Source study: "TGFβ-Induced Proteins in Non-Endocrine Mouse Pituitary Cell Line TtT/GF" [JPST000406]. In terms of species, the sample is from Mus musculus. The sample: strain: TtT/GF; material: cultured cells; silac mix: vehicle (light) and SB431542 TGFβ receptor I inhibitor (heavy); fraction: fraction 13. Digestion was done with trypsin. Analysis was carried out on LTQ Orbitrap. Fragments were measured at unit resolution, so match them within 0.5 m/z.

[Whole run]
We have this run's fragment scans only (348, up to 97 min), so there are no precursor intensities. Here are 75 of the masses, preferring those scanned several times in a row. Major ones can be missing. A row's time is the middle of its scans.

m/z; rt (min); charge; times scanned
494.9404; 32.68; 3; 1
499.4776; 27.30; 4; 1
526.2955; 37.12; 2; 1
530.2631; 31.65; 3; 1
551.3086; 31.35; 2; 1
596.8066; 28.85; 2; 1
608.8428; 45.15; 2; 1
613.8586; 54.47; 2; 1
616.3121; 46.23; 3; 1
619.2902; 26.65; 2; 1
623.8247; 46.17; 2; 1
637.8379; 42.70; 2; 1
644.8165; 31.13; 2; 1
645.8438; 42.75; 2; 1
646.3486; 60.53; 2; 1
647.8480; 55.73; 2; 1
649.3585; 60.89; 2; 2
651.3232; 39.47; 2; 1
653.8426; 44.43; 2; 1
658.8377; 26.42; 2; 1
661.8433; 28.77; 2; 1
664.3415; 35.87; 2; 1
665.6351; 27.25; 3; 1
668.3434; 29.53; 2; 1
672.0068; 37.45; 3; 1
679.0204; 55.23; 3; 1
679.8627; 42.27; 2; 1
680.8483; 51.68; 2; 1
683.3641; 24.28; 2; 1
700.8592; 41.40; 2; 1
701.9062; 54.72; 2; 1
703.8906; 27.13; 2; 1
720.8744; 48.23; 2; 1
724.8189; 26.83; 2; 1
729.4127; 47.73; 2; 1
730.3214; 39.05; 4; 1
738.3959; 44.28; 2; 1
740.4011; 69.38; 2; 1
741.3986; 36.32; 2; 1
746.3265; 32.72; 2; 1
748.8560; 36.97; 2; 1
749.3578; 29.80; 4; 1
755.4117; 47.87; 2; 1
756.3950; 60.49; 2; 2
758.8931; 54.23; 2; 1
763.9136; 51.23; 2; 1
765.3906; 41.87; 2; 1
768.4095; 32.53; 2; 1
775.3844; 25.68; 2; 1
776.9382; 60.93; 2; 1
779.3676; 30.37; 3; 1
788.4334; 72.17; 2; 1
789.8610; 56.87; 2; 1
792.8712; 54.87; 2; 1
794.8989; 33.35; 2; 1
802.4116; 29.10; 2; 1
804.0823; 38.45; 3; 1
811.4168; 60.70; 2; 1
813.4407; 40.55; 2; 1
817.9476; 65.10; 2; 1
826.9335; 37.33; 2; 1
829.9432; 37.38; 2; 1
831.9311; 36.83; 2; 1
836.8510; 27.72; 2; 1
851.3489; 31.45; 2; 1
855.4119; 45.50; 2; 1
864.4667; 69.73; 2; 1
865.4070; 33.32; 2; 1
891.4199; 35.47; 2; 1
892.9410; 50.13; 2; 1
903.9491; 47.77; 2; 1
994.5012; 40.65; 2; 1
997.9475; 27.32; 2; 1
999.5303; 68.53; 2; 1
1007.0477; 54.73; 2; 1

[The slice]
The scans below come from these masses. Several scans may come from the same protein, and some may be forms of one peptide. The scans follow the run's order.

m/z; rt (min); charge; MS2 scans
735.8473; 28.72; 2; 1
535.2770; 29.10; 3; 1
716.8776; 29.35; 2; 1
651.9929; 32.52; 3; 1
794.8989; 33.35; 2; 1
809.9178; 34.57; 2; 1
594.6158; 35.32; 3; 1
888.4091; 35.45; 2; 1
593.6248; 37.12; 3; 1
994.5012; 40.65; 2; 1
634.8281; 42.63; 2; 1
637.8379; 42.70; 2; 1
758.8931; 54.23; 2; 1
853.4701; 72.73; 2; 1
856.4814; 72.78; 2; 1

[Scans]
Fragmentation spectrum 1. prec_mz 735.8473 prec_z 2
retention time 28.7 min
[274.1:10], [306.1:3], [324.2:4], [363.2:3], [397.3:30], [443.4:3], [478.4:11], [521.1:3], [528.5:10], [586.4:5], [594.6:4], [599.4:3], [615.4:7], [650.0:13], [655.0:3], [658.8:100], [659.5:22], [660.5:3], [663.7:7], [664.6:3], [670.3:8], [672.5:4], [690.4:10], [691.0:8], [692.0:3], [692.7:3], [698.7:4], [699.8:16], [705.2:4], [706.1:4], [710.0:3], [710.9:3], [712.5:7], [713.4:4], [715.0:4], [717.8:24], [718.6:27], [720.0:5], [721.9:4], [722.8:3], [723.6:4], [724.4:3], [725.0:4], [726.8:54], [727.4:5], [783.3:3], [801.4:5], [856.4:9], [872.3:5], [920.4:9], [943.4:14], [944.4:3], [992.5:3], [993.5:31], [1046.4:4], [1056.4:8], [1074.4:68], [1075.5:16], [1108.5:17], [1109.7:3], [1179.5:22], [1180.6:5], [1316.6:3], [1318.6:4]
Top candidate: GPHADHGEAAMPFK(+6.02) (99%)
Annotated peaks: {"658.8": "y12²⁺", "1074.4": "b11", "726.8": "precursor-H2O²⁺", "993.5": "y9", "397.3": "y3", "1179.5": "y11", "1108.5": "y10", "1075.5": "b11 isotope", "943.4": "b10", "650.0": "y12-H2O²⁺", "478.4": "b5", "528.5": "y4", "274.1": "b3-H2O", "856.4": "y8", "1056.4": "b11-H2O", "670.3": "y6", "801.4": "b8", "1180.6": "y11 isotope", "872.3": "b9", "1318.6": "b13", "1109.7": "y10 isotope", "599.4": "y5", "944.4": "b10 isotope", "1316.6": "y12", "363.2": "b4", "783.3": "b8-H2O"}

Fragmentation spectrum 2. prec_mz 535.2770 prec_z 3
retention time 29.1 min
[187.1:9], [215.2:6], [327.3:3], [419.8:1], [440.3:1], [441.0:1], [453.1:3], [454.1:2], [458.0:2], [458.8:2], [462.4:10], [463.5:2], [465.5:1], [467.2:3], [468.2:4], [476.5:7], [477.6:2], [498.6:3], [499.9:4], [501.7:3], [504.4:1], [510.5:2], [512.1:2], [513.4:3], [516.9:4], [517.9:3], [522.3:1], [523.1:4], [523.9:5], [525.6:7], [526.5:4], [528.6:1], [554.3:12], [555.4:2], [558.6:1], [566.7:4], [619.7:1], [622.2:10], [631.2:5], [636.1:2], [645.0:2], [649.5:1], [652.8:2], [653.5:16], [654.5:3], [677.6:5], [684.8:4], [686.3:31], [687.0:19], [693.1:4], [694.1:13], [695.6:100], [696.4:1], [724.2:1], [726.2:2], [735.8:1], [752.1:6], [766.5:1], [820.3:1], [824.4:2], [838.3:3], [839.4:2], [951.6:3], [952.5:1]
Top candidate: TLEQHDNIVTHYK(+6.02) (99%)
Annotated peaks: {"695.6": "y11²⁺", "686.3": "y11-H2O²⁺", "653.5": "y5", "554.3": "y4", "622.2": "y10-H2O²⁺ or y10-NH3²⁺", "187.1": "a2", "476.5": "b8²⁺", "752.1": "y12²⁺", "215.2": "b2", "566.7": "y9²⁺", "951.6": "b8", "838.3": "b7", "453.1": "y3", "654.5": "y5 isotope", "498.6": "y8²⁺", "555.4": "y4 isotope", "839.4": "b7 isotope", "952.5": "b8 isotope"}

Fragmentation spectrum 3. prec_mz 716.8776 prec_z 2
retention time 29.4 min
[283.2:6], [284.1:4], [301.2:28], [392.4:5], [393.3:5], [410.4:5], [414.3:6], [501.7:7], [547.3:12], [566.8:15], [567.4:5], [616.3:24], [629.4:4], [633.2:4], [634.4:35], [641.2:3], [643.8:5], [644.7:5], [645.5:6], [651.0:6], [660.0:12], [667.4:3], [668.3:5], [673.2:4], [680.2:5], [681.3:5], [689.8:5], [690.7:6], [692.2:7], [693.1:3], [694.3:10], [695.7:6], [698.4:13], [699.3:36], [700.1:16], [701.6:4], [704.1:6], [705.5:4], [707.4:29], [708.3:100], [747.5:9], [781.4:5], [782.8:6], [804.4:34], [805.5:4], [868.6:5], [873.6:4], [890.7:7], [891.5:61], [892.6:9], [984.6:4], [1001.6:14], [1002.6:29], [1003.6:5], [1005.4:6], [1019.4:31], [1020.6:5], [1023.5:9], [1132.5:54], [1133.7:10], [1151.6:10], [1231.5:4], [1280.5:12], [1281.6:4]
Top candidate: NSVLQSGLSHQEK(+6.02) (99%)
Annotated peaks: {"708.3": "precursor-H2O²⁺", "891.5": "y8", "1132.5": "y10", "634.4": "y5", "804.4": "y7", "1019.4": "y9", "1002.6": "y9-NH3", "301.2": "b3", "616.3": "y5-H2O or y11²⁺", "566.8": "y10²⁺", "1001.6": "y9-H2O", "547.3": "y4", "1280.5": "b12", "660.0": "y12²⁺", "1133.7": "y10 isotope", "1151.6": "b11", "747.5": "y6", "1023.5": "b10", "892.6": "y8 isotope", "414.3": "b4", "1005.4": "b10-H2O", "283.2": "b3-H2O", "868.6": "b9-H2O", "668.3": "b7-H2O", "410.4": "y3", "1003.6": "y9-NH3 isotope", "781.4": "b8-H2O", "1281.6": "b12 isotope", "805.5": "y7 isotope", "629.4": "b6", "873.6": "y8-H2O"}

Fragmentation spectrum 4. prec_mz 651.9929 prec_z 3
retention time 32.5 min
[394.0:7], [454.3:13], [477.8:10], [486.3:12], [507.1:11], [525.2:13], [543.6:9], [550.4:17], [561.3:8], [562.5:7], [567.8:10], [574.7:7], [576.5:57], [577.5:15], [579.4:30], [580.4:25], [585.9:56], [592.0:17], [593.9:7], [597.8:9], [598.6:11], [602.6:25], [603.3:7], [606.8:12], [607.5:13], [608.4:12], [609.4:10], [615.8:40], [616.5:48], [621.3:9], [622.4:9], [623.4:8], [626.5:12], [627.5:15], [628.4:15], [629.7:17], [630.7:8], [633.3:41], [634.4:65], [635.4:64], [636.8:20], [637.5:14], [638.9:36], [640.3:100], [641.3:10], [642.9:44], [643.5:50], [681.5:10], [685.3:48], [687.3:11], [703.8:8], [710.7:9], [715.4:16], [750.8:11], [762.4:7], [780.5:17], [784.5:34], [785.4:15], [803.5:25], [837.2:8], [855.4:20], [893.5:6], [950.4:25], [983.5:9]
Top candidate: QHQQAPLPAQAVC(+57.02)ADGTR(+6.02) (99%)
Annotated peaks: {"576.5": "y11²⁺", "585.9": "b11²⁺", "685.3": "y6", "784.5": "y7", "803.5": "b7", "855.4": "y8", "550.4": "b10²⁺", "715.4": "b13²⁺", "454.3": "y4", "525.2": "y5", "486.3": "b9²⁺", "750.8": "b14²⁺", "681.5": "y13²⁺", "983.5": "y9", "837.2": "b16²⁺", "394.0": "b3"}

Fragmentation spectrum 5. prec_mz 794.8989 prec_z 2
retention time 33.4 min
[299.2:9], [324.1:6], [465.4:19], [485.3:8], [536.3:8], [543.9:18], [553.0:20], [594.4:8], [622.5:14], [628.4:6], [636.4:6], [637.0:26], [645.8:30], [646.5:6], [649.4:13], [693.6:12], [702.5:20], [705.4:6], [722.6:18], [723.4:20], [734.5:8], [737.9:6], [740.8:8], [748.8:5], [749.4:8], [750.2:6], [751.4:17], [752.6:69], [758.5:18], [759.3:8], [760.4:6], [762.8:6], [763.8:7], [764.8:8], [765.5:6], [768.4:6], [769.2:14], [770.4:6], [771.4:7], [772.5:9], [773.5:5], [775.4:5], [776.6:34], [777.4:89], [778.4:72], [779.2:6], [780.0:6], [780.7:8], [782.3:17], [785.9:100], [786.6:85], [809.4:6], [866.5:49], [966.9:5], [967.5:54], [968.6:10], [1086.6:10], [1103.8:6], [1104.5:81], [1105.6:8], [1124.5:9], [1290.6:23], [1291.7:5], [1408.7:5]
Top candidate: NALWHTGNTEGQVR(+6.02) (99%)
Annotated peaks: {"785.9": "precursor-H2O²⁺", "1104.5": "y10", "967.5": "y9", "866.5": "y8", "645.8": "y11²⁺", "637.0": "y11-H2O²⁺", "1290.6": "y11", "702.5": "y12²⁺", "553.0": "y10²⁺", "723.4": "b6", "465.4": "y4", "543.9": "y10-H2O²⁺", "622.5": "b5", "693.6": "y12-H2O²⁺", "1086.6": "y10-H2O", "968.6": "y9 isotope", "1124.5": "b10", "299.2": "b3", "1105.6": "y10 isotope", "594.4": "y5", "485.3": "b4", "809.4": "y7", "737.9": "y13²⁺", "705.4": "b6-H2O", "1408.7": "b13"}

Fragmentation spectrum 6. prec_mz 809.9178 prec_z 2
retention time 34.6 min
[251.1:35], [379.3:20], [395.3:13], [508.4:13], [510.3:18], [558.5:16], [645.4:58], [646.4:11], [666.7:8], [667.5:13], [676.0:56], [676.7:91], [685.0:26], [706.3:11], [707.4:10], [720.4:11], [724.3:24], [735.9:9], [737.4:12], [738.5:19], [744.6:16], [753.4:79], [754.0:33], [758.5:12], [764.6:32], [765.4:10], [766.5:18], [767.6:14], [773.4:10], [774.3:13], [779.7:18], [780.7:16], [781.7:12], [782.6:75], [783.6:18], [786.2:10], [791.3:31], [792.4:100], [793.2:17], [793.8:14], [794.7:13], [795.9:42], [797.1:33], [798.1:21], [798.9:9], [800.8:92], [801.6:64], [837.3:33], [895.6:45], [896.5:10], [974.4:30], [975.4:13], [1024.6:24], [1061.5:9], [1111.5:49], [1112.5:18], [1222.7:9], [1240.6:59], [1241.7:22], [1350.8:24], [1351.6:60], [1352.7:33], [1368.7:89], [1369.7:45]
Top candidate: IHQESELHSYLTR(+6.02) (99%)
Annotated peaks: {"800.8": "precursor-H2O²⁺", "1368.7": "y11", "753.4": "y12²⁺", "782.6": "y6", "1240.6": "y10", "645.4": "y5", "1111.5": "y9", "1369.7": "y11 isotope", "895.6": "y7", "251.1": "b2", "837.3": "b7", "974.4": "b8", "685.0": "y11²⁺", "724.3": "b6", "1024.6": "y8", "1241.7": "y10 isotope", "379.3": "b3", "1112.5": "y9 isotope", "783.6": "y6 isotope", "558.5": "y4", "395.3": "y3", "508.4": "b4", "975.4": "b8 isotope", "706.3": "b6-H2O", "646.4": "y5 isotope", "896.5": "y7 isotope", "1222.7": "y10-H2O", "1061.5": "b9"}

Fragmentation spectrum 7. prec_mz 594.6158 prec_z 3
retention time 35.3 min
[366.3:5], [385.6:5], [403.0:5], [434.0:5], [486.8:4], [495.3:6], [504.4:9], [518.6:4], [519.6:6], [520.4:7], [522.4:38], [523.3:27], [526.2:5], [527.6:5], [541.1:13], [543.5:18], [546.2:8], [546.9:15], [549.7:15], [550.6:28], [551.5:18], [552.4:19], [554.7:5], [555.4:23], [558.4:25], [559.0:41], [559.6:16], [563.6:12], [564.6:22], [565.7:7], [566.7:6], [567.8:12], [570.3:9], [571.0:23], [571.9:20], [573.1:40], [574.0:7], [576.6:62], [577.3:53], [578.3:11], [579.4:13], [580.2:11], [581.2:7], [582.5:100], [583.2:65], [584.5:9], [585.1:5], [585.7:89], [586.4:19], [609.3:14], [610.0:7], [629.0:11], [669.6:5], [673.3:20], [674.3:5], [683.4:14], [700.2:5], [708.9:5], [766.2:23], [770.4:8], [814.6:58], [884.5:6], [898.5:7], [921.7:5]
Top candidate: SHLGMFPQNSTSEANR(+6.02) (99%)
Annotated peaks: {"582.5": "y5", "550.6": "b10²⁺", "555.4": "y10²⁺", "673.3": "b6", "683.4": "y6", "629.0": "y11²⁺", "770.4": "y7 or b7", "898.5": "b8", "495.3": "y4", "884.5": "y8", "708.9": "b13²⁺", "674.3": "b6 isotope", "366.3": "y3", "526.2": "b5"}

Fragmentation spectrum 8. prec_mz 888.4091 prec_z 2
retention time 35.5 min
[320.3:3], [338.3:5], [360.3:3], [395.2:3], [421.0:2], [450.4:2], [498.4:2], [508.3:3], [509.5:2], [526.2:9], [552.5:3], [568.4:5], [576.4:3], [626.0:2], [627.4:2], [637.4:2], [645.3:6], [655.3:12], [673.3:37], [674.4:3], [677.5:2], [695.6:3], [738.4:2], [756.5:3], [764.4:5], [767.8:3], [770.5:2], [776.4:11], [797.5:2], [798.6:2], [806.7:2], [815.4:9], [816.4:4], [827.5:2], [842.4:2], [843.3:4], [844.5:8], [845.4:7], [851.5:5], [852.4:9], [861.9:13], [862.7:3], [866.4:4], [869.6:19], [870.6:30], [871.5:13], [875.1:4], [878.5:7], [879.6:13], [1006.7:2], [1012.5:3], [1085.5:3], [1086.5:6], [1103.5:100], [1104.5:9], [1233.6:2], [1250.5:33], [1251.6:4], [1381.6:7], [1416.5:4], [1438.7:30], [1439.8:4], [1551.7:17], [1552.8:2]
Compared with scan 7, the neutral mass is about 6.02 Da lighter. Recurring here: scan 7's b5 and b6. Moved by the same mass, divided by the ion's charge: that scan's y3 to 360.3, y5 to 576.4, y8 to 878.5, y11²⁺ to 626.0.
Top candidate: SHLGMFPQNSTSEANR (99%)
Annotated peaks: {"1103.5": "y10", "673.3": "b6", "1250.5": "y11", "1438.7": "y13", "1551.7": "y14", "879.6": "precursor-H2O²⁺", "655.3": "b6-H2O", "776.4": "y14²⁺", "526.2": "b5", "1104.5": "y10 isotope", "878.5": "y8", "1381.6": "y12", "645.3": "a6", "1086.5": "y10-NH3", "764.4": "y7", "338.3": "b3", "1416.5": "b13", "1251.6": "y11 isotope", "1439.8": "y13 isotope", "508.3": "b5-H2O", "576.4": "y5", "395.2": "b4", "360.3": "y3", "674.4": "b6 isotope", "1085.5": "y10-H2O", "1012.5": "b9", "1552.8": "y14 isotope", "626.0": "y11²⁺"}

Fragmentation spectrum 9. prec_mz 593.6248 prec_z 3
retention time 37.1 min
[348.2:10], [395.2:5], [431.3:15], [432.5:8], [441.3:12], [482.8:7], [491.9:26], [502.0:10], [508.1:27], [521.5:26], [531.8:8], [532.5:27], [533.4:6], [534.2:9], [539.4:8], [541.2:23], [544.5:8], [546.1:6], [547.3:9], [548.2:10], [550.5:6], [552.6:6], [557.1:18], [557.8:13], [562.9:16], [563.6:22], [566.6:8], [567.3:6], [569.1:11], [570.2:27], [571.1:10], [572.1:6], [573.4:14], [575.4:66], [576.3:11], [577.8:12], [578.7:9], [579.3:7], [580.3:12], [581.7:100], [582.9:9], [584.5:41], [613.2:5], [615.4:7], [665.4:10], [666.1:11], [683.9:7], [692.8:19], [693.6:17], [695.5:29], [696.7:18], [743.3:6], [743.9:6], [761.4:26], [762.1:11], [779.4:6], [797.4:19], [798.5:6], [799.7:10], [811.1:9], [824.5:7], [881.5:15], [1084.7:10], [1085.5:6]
Top candidate: ASVHC(+57.02)LETGEYTHIR(+6.02) (99%)
Annotated peaks: {"695.5": "y5", "532.5": "y4", "761.4": "y12²⁺", "491.9": "y8²⁺", "692.8": "y11²⁺", "797.4": "b7", "431.3": "y3", "881.5": "y7", "441.3": "y7²⁺", "811.1": "y13²⁺", "683.9": "y11-H2O²⁺", "615.4": "b11-H2O²⁺", "482.8": "y8-H2O²⁺", "824.5": "y6", "743.3": "b13²⁺", "779.4": "b7-H2O", "798.5": "b7 isotope", "533.4": "y4 isotope", "395.2": "b4"}

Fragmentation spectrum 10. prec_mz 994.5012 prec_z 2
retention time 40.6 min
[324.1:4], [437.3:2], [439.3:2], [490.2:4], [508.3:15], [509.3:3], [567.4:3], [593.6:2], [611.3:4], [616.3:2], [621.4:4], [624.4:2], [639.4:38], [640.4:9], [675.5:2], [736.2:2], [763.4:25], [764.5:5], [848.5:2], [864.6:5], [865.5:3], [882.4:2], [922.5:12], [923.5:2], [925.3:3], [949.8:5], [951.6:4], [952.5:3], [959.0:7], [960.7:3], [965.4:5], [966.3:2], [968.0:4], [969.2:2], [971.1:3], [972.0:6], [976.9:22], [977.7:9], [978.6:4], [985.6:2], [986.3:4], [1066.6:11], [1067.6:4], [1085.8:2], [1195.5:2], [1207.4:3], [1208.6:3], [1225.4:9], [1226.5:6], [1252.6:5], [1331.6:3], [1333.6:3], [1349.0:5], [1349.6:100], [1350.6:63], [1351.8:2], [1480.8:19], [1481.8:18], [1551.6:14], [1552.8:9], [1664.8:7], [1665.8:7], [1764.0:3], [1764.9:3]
Top candidate: SHVLAMPGETTTPVQGSNR(+6.02) (99%)
Annotated peaks: {"1349.6": "y13", "1350.6": "y13 isotope", "639.4": "b6", "763.4": "y7", "1480.8": "y14", "1481.8": "y14 isotope", "508.3": "b5", "1551.6": "y15", "922.5": "b9", "1066.6": "y10", "1225.4": "b12", "640.4": "b6 isotope", "1552.8": "y15 isotope", "1664.8": "y16", "1226.5": "b12 isotope", "764.5": "y7 isotope", "965.4": "y9", "864.6": "y8", "1252.6": "y12", "611.3": "a6", "324.1": "b3", "1067.6": "y10 isotope", "621.4": "b6-H2O", "490.2": "b5-H2O", "1331.6": "y13-H2O", "1764.9": "y17 isotope", "1764.0": "y17", "567.4": "y5", "865.5": "y8 isotope", "509.3": "b5 isotope", "882.4": "y17²⁺", "985.6": "precursor-H2O²⁺", "439.3": "y4", "966.3": "y9 isotope", "923.5": "b9 isotope", "437.3": "b4"}

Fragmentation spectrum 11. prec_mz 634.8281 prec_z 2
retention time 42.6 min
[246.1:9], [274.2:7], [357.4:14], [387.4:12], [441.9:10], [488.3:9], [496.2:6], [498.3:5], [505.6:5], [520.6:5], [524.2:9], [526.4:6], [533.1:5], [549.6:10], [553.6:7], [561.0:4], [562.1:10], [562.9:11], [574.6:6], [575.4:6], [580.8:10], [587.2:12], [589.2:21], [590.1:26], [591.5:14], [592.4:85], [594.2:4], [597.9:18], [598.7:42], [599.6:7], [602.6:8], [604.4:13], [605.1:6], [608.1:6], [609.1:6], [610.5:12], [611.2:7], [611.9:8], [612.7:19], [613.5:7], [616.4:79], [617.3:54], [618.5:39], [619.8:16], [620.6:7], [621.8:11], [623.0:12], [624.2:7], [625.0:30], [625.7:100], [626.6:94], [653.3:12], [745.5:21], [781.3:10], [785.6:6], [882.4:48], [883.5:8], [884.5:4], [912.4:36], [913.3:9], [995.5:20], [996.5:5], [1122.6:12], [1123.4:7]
Top candidate: C(+57.02)LIHEGAMPIK (99%)
Annotated peaks: {"625.7": "precursor-H2O²⁺", "616.4": "y6", "882.4": "y8", "912.4": "b8", "745.5": "y7", "995.5": "y9", "357.4": "y3", "387.4": "b3", "1122.6": "b10", "653.3": "b5", "781.3": "b7", "441.9": "y8²⁺", "913.3": "b8 isotope", "488.3": "y4", "246.1": "a2", "883.5": "y8 isotope", "274.2": "b2", "1123.4": "b10 isotope", "496.2": "a4", "498.3": "y9²⁺", "996.5": "y9 isotope"}

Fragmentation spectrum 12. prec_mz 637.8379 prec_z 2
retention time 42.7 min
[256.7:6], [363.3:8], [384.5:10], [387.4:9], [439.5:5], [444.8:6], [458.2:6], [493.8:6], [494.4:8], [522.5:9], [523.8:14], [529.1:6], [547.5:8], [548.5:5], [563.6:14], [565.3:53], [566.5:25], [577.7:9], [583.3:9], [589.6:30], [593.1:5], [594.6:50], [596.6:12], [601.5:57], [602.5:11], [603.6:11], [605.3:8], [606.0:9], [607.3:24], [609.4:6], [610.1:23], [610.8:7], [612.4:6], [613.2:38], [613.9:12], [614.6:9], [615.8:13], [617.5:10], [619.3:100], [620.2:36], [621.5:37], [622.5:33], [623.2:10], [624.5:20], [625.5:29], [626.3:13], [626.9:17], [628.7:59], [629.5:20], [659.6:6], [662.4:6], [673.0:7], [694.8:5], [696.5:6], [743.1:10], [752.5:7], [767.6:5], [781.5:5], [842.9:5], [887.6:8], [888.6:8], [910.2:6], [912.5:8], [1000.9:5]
Against scan 11, the neutral mass is about 6.02 Da heavier. The peaks in common include that scan's b3, b7 and b8. Moved by the same mass, divided by the ion's charge: scan 11's y3 to 363.3, y4 to 494.4, y8 to 888.6, y8²⁺ to 444.8.
Top candidate: C(+57.02)LIHEGAMPIK(+6.02) (95%)
Annotated peaks: {"628.7": "precursor-H2O²⁺", "565.3": "y5", "566.5": "y5 isotope", "387.4": "b3", "494.4": "y4", "363.3": "y3", "605.3": "y6-NH3", "888.6": "y8", "912.5": "b8", "444.8": "y8²⁺", "781.5": "b7"}

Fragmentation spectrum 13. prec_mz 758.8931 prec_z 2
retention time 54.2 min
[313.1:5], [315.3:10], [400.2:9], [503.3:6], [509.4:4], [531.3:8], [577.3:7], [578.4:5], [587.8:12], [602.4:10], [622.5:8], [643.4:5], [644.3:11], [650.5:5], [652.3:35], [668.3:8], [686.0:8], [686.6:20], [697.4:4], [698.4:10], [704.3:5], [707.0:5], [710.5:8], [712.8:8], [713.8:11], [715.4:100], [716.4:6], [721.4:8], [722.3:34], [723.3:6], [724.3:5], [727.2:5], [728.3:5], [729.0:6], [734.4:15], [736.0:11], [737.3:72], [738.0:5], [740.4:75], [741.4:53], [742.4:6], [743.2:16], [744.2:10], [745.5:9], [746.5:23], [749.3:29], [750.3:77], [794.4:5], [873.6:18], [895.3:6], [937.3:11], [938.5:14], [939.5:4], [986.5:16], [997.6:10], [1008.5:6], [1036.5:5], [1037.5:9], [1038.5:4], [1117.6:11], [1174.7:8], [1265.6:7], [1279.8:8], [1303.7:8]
Top candidate: NVWMINHLQEAR(+6.02) (99%)
Annotated peaks: {"740.4": "b6-H2O", "652.3": "y10²⁺", "873.6": "y7", "986.5": "y8", "1117.6": "y9", "644.3": "b5", "400.2": "b3", "622.5": "y5", "1303.7": "y10", "531.3": "b4", "1265.6": "b10", "895.3": "b7", "1008.5": "b8", "503.3": "a4", "509.4": "y4"}

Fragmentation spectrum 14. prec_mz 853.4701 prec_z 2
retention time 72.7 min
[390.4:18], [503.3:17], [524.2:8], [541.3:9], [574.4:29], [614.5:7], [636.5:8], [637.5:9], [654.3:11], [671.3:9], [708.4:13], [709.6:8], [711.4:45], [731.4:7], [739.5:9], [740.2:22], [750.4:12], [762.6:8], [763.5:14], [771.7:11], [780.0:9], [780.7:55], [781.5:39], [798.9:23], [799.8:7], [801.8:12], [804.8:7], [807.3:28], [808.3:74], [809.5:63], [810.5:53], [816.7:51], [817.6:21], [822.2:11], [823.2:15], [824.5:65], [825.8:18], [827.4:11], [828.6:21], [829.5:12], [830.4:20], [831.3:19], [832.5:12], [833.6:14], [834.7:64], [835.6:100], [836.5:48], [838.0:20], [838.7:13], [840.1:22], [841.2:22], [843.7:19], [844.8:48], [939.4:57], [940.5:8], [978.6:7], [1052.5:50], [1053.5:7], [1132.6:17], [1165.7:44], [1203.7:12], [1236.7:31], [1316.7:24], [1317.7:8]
Top candidate: NLNQALLDLHALGSAR (99%)
Annotated peaks: {"824.5": "y8", "939.4": "y9", "1052.5": "y10", "844.8": "precursor-H2O²⁺", "711.4": "y7", "1165.7": "y11", "1236.7": "y12", "574.4": "y6", "1316.7": "b12", "740.2": "y14²⁺", "503.3": "y5", "1132.6": "b10", "750.4": "b7-NH3", "1203.7": "b11", "654.3": "b6", "541.3": "b5", "739.5": "a7", "1317.7": "b12 isotope", "940.5": "y9 isotope", "636.5": "b6-H2O", "524.2": "b5-NH3", "1053.5": "y10 isotope", "978.6": "b9-NH3"}

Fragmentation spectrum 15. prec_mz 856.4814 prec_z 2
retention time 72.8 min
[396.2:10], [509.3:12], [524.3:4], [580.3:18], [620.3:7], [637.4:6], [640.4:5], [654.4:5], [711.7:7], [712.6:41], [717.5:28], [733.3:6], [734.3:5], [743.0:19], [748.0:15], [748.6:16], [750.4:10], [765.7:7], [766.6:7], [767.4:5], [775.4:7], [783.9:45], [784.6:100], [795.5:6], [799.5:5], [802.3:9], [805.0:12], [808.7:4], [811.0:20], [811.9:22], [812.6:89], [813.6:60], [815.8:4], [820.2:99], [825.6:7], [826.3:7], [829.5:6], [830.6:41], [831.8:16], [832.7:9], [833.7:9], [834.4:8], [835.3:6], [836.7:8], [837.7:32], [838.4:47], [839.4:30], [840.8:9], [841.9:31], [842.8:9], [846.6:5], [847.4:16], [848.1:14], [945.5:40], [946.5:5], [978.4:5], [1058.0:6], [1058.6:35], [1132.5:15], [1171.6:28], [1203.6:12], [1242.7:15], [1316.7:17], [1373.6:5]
Relative to scan 14, this peptide measures about 6.02 Da heavier. Shared peaks include scan 14's b6, b10, b11 and b12. Shifted by that mass: that scan's y5 to 509.3, y6 to 580.3, y7 to 717.5, y8 to 830.6, y9 to 945.5.
Top candidate: NLNQALLDLHALGSAR(+6.02) (99%)
Annotated peaks: {"830.6": "y8", "945.5": "y9", "1058.6": "y10", "717.5": "y7", "1171.6": "y11", "743.0": "y14²⁺", "580.3": "y6", "1316.7": "b12", "847.4": "precursor-H2O²⁺", "1242.7": "y12", "1132.5": "b10", "509.3": "y5", "1203.6": "b11", "396.2": "y4", "750.4": "b7-NH3", "637.4": "b6-NH3", "1373.6": "b13", "654.4": "b6", "946.5": "y9 isotope", "799.5": "y15²⁺", "524.3": "b5-NH3"}

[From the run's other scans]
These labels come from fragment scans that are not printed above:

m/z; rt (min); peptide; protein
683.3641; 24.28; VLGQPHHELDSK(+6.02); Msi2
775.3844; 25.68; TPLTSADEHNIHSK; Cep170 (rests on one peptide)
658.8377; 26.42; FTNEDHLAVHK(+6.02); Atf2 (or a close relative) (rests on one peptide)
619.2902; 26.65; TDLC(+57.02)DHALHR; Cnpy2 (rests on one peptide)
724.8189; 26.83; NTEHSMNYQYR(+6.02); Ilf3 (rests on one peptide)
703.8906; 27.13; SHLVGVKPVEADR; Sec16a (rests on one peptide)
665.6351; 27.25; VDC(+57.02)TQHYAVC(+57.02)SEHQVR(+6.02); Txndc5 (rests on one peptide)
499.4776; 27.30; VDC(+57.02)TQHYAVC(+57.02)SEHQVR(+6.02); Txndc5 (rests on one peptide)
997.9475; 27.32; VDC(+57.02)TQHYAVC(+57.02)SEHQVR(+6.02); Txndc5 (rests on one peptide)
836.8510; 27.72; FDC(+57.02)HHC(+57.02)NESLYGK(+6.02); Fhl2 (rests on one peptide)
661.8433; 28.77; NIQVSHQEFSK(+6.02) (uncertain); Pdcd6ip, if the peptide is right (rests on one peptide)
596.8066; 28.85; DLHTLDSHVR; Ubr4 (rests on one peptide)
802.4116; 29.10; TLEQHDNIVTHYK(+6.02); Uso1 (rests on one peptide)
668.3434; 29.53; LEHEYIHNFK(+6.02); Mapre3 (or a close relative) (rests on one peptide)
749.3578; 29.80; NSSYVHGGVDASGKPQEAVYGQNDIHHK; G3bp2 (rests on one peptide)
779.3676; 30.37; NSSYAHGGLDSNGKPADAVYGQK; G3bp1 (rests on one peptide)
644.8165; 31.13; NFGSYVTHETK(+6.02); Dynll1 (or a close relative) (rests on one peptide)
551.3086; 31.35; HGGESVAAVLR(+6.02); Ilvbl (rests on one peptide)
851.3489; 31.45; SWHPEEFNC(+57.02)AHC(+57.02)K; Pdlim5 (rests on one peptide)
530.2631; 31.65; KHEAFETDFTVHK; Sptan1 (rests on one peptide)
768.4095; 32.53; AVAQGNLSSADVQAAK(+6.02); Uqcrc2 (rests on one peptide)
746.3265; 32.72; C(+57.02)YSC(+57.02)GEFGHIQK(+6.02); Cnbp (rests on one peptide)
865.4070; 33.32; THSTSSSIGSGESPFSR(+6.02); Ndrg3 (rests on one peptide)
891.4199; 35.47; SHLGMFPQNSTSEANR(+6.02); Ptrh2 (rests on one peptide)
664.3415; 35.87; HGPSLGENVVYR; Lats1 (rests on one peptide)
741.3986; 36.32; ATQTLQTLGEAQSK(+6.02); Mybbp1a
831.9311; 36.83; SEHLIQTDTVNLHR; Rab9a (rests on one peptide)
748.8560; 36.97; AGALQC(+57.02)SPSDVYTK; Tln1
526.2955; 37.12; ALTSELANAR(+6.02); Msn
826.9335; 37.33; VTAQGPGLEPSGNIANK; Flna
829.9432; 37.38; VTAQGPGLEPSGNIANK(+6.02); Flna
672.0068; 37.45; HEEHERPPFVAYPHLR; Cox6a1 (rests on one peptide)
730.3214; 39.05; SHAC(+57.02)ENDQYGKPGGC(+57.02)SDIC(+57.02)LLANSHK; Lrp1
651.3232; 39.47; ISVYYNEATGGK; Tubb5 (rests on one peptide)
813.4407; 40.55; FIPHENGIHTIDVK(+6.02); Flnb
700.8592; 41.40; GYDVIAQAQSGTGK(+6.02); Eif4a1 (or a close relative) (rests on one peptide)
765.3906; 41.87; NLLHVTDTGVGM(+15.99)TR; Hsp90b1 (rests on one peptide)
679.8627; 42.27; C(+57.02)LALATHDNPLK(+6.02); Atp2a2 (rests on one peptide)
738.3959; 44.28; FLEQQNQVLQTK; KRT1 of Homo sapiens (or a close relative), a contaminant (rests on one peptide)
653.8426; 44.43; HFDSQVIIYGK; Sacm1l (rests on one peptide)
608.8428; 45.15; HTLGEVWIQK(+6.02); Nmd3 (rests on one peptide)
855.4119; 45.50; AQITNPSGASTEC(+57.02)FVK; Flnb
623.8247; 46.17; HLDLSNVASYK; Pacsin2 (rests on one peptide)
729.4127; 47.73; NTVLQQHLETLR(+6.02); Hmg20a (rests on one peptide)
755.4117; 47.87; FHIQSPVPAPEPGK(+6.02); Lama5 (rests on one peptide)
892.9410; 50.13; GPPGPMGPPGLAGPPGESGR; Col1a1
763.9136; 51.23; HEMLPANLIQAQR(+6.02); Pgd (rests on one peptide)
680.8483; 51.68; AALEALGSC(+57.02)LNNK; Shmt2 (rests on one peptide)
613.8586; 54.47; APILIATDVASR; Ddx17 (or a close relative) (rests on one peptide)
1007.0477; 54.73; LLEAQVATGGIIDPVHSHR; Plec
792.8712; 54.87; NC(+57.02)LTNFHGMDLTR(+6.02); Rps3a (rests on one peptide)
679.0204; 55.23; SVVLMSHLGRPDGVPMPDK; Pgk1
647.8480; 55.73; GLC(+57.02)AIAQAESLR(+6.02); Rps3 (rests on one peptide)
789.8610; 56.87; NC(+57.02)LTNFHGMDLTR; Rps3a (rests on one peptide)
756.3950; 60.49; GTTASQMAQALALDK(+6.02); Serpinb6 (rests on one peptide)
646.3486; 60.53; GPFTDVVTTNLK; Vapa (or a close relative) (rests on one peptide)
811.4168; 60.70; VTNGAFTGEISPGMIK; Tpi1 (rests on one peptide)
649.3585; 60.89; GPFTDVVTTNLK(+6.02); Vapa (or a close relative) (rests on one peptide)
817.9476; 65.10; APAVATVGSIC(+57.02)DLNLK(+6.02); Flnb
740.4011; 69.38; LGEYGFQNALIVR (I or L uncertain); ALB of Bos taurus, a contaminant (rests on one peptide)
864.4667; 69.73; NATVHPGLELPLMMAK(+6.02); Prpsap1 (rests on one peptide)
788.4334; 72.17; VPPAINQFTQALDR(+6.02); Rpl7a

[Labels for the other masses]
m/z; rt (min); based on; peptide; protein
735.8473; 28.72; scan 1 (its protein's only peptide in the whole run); GPHADHGEAAMPFK(+6.02); Eps8 (rests on one peptide)
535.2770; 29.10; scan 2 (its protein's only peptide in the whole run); TLEQHDNIVTHYK(+6.02); Uso1 (rests on one peptide)
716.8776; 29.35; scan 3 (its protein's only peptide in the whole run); NSVLQSGLSHQEK(+6.02); Ampd3 (rests on one peptide)
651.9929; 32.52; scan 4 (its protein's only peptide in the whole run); QHQQAPLPAQAVC(+57.02)ADGTR(+6.02); Piezo1 (rests on one peptide)
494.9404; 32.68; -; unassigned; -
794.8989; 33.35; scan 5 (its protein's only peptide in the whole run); NALWHTGNTEGQVR(+6.02); Thbs2 (rests on one peptide)
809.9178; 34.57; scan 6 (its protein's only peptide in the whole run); IHQESELHSYLTR(+6.02); Stub1 (rests on one peptide)
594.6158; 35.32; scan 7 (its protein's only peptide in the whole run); SHLGMFPQNSTSEANR(+6.02); Ptrh2 (rests on one peptide)
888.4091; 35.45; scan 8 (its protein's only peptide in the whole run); SHLGMFPQNSTSEANR; Ptrh2 (rests on one peptide)
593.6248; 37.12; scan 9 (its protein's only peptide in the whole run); ASVHC(+57.02)LETGEYTHIR(+6.02); Thoc2 (rests on one peptide)
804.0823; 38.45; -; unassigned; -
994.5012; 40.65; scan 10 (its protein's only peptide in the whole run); SHVLAMPGETTTPVQGSNR(+6.02); Zc3hav1 (rests on one peptide)
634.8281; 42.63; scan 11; C(+57.02)LIHEGAMPIK; Hspg2
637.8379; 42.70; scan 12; C(+57.02)LIHEGAMPIK(+6.02); Hspg2
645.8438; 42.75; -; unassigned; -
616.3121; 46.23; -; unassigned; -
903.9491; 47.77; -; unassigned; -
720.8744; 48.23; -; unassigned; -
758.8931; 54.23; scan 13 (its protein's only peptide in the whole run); NVWMINHLQEAR(+6.02); Zdhhc17 (rests on one peptide)
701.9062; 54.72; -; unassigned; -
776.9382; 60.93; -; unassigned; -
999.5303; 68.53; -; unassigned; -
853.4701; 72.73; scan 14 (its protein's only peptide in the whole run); NLNQALLDLHALGSAR; Ftl1 (rests on one peptide)
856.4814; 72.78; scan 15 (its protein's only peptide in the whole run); NLNQALLDLHALGSAR(+6.02); Ftl1 (rests on one peptide)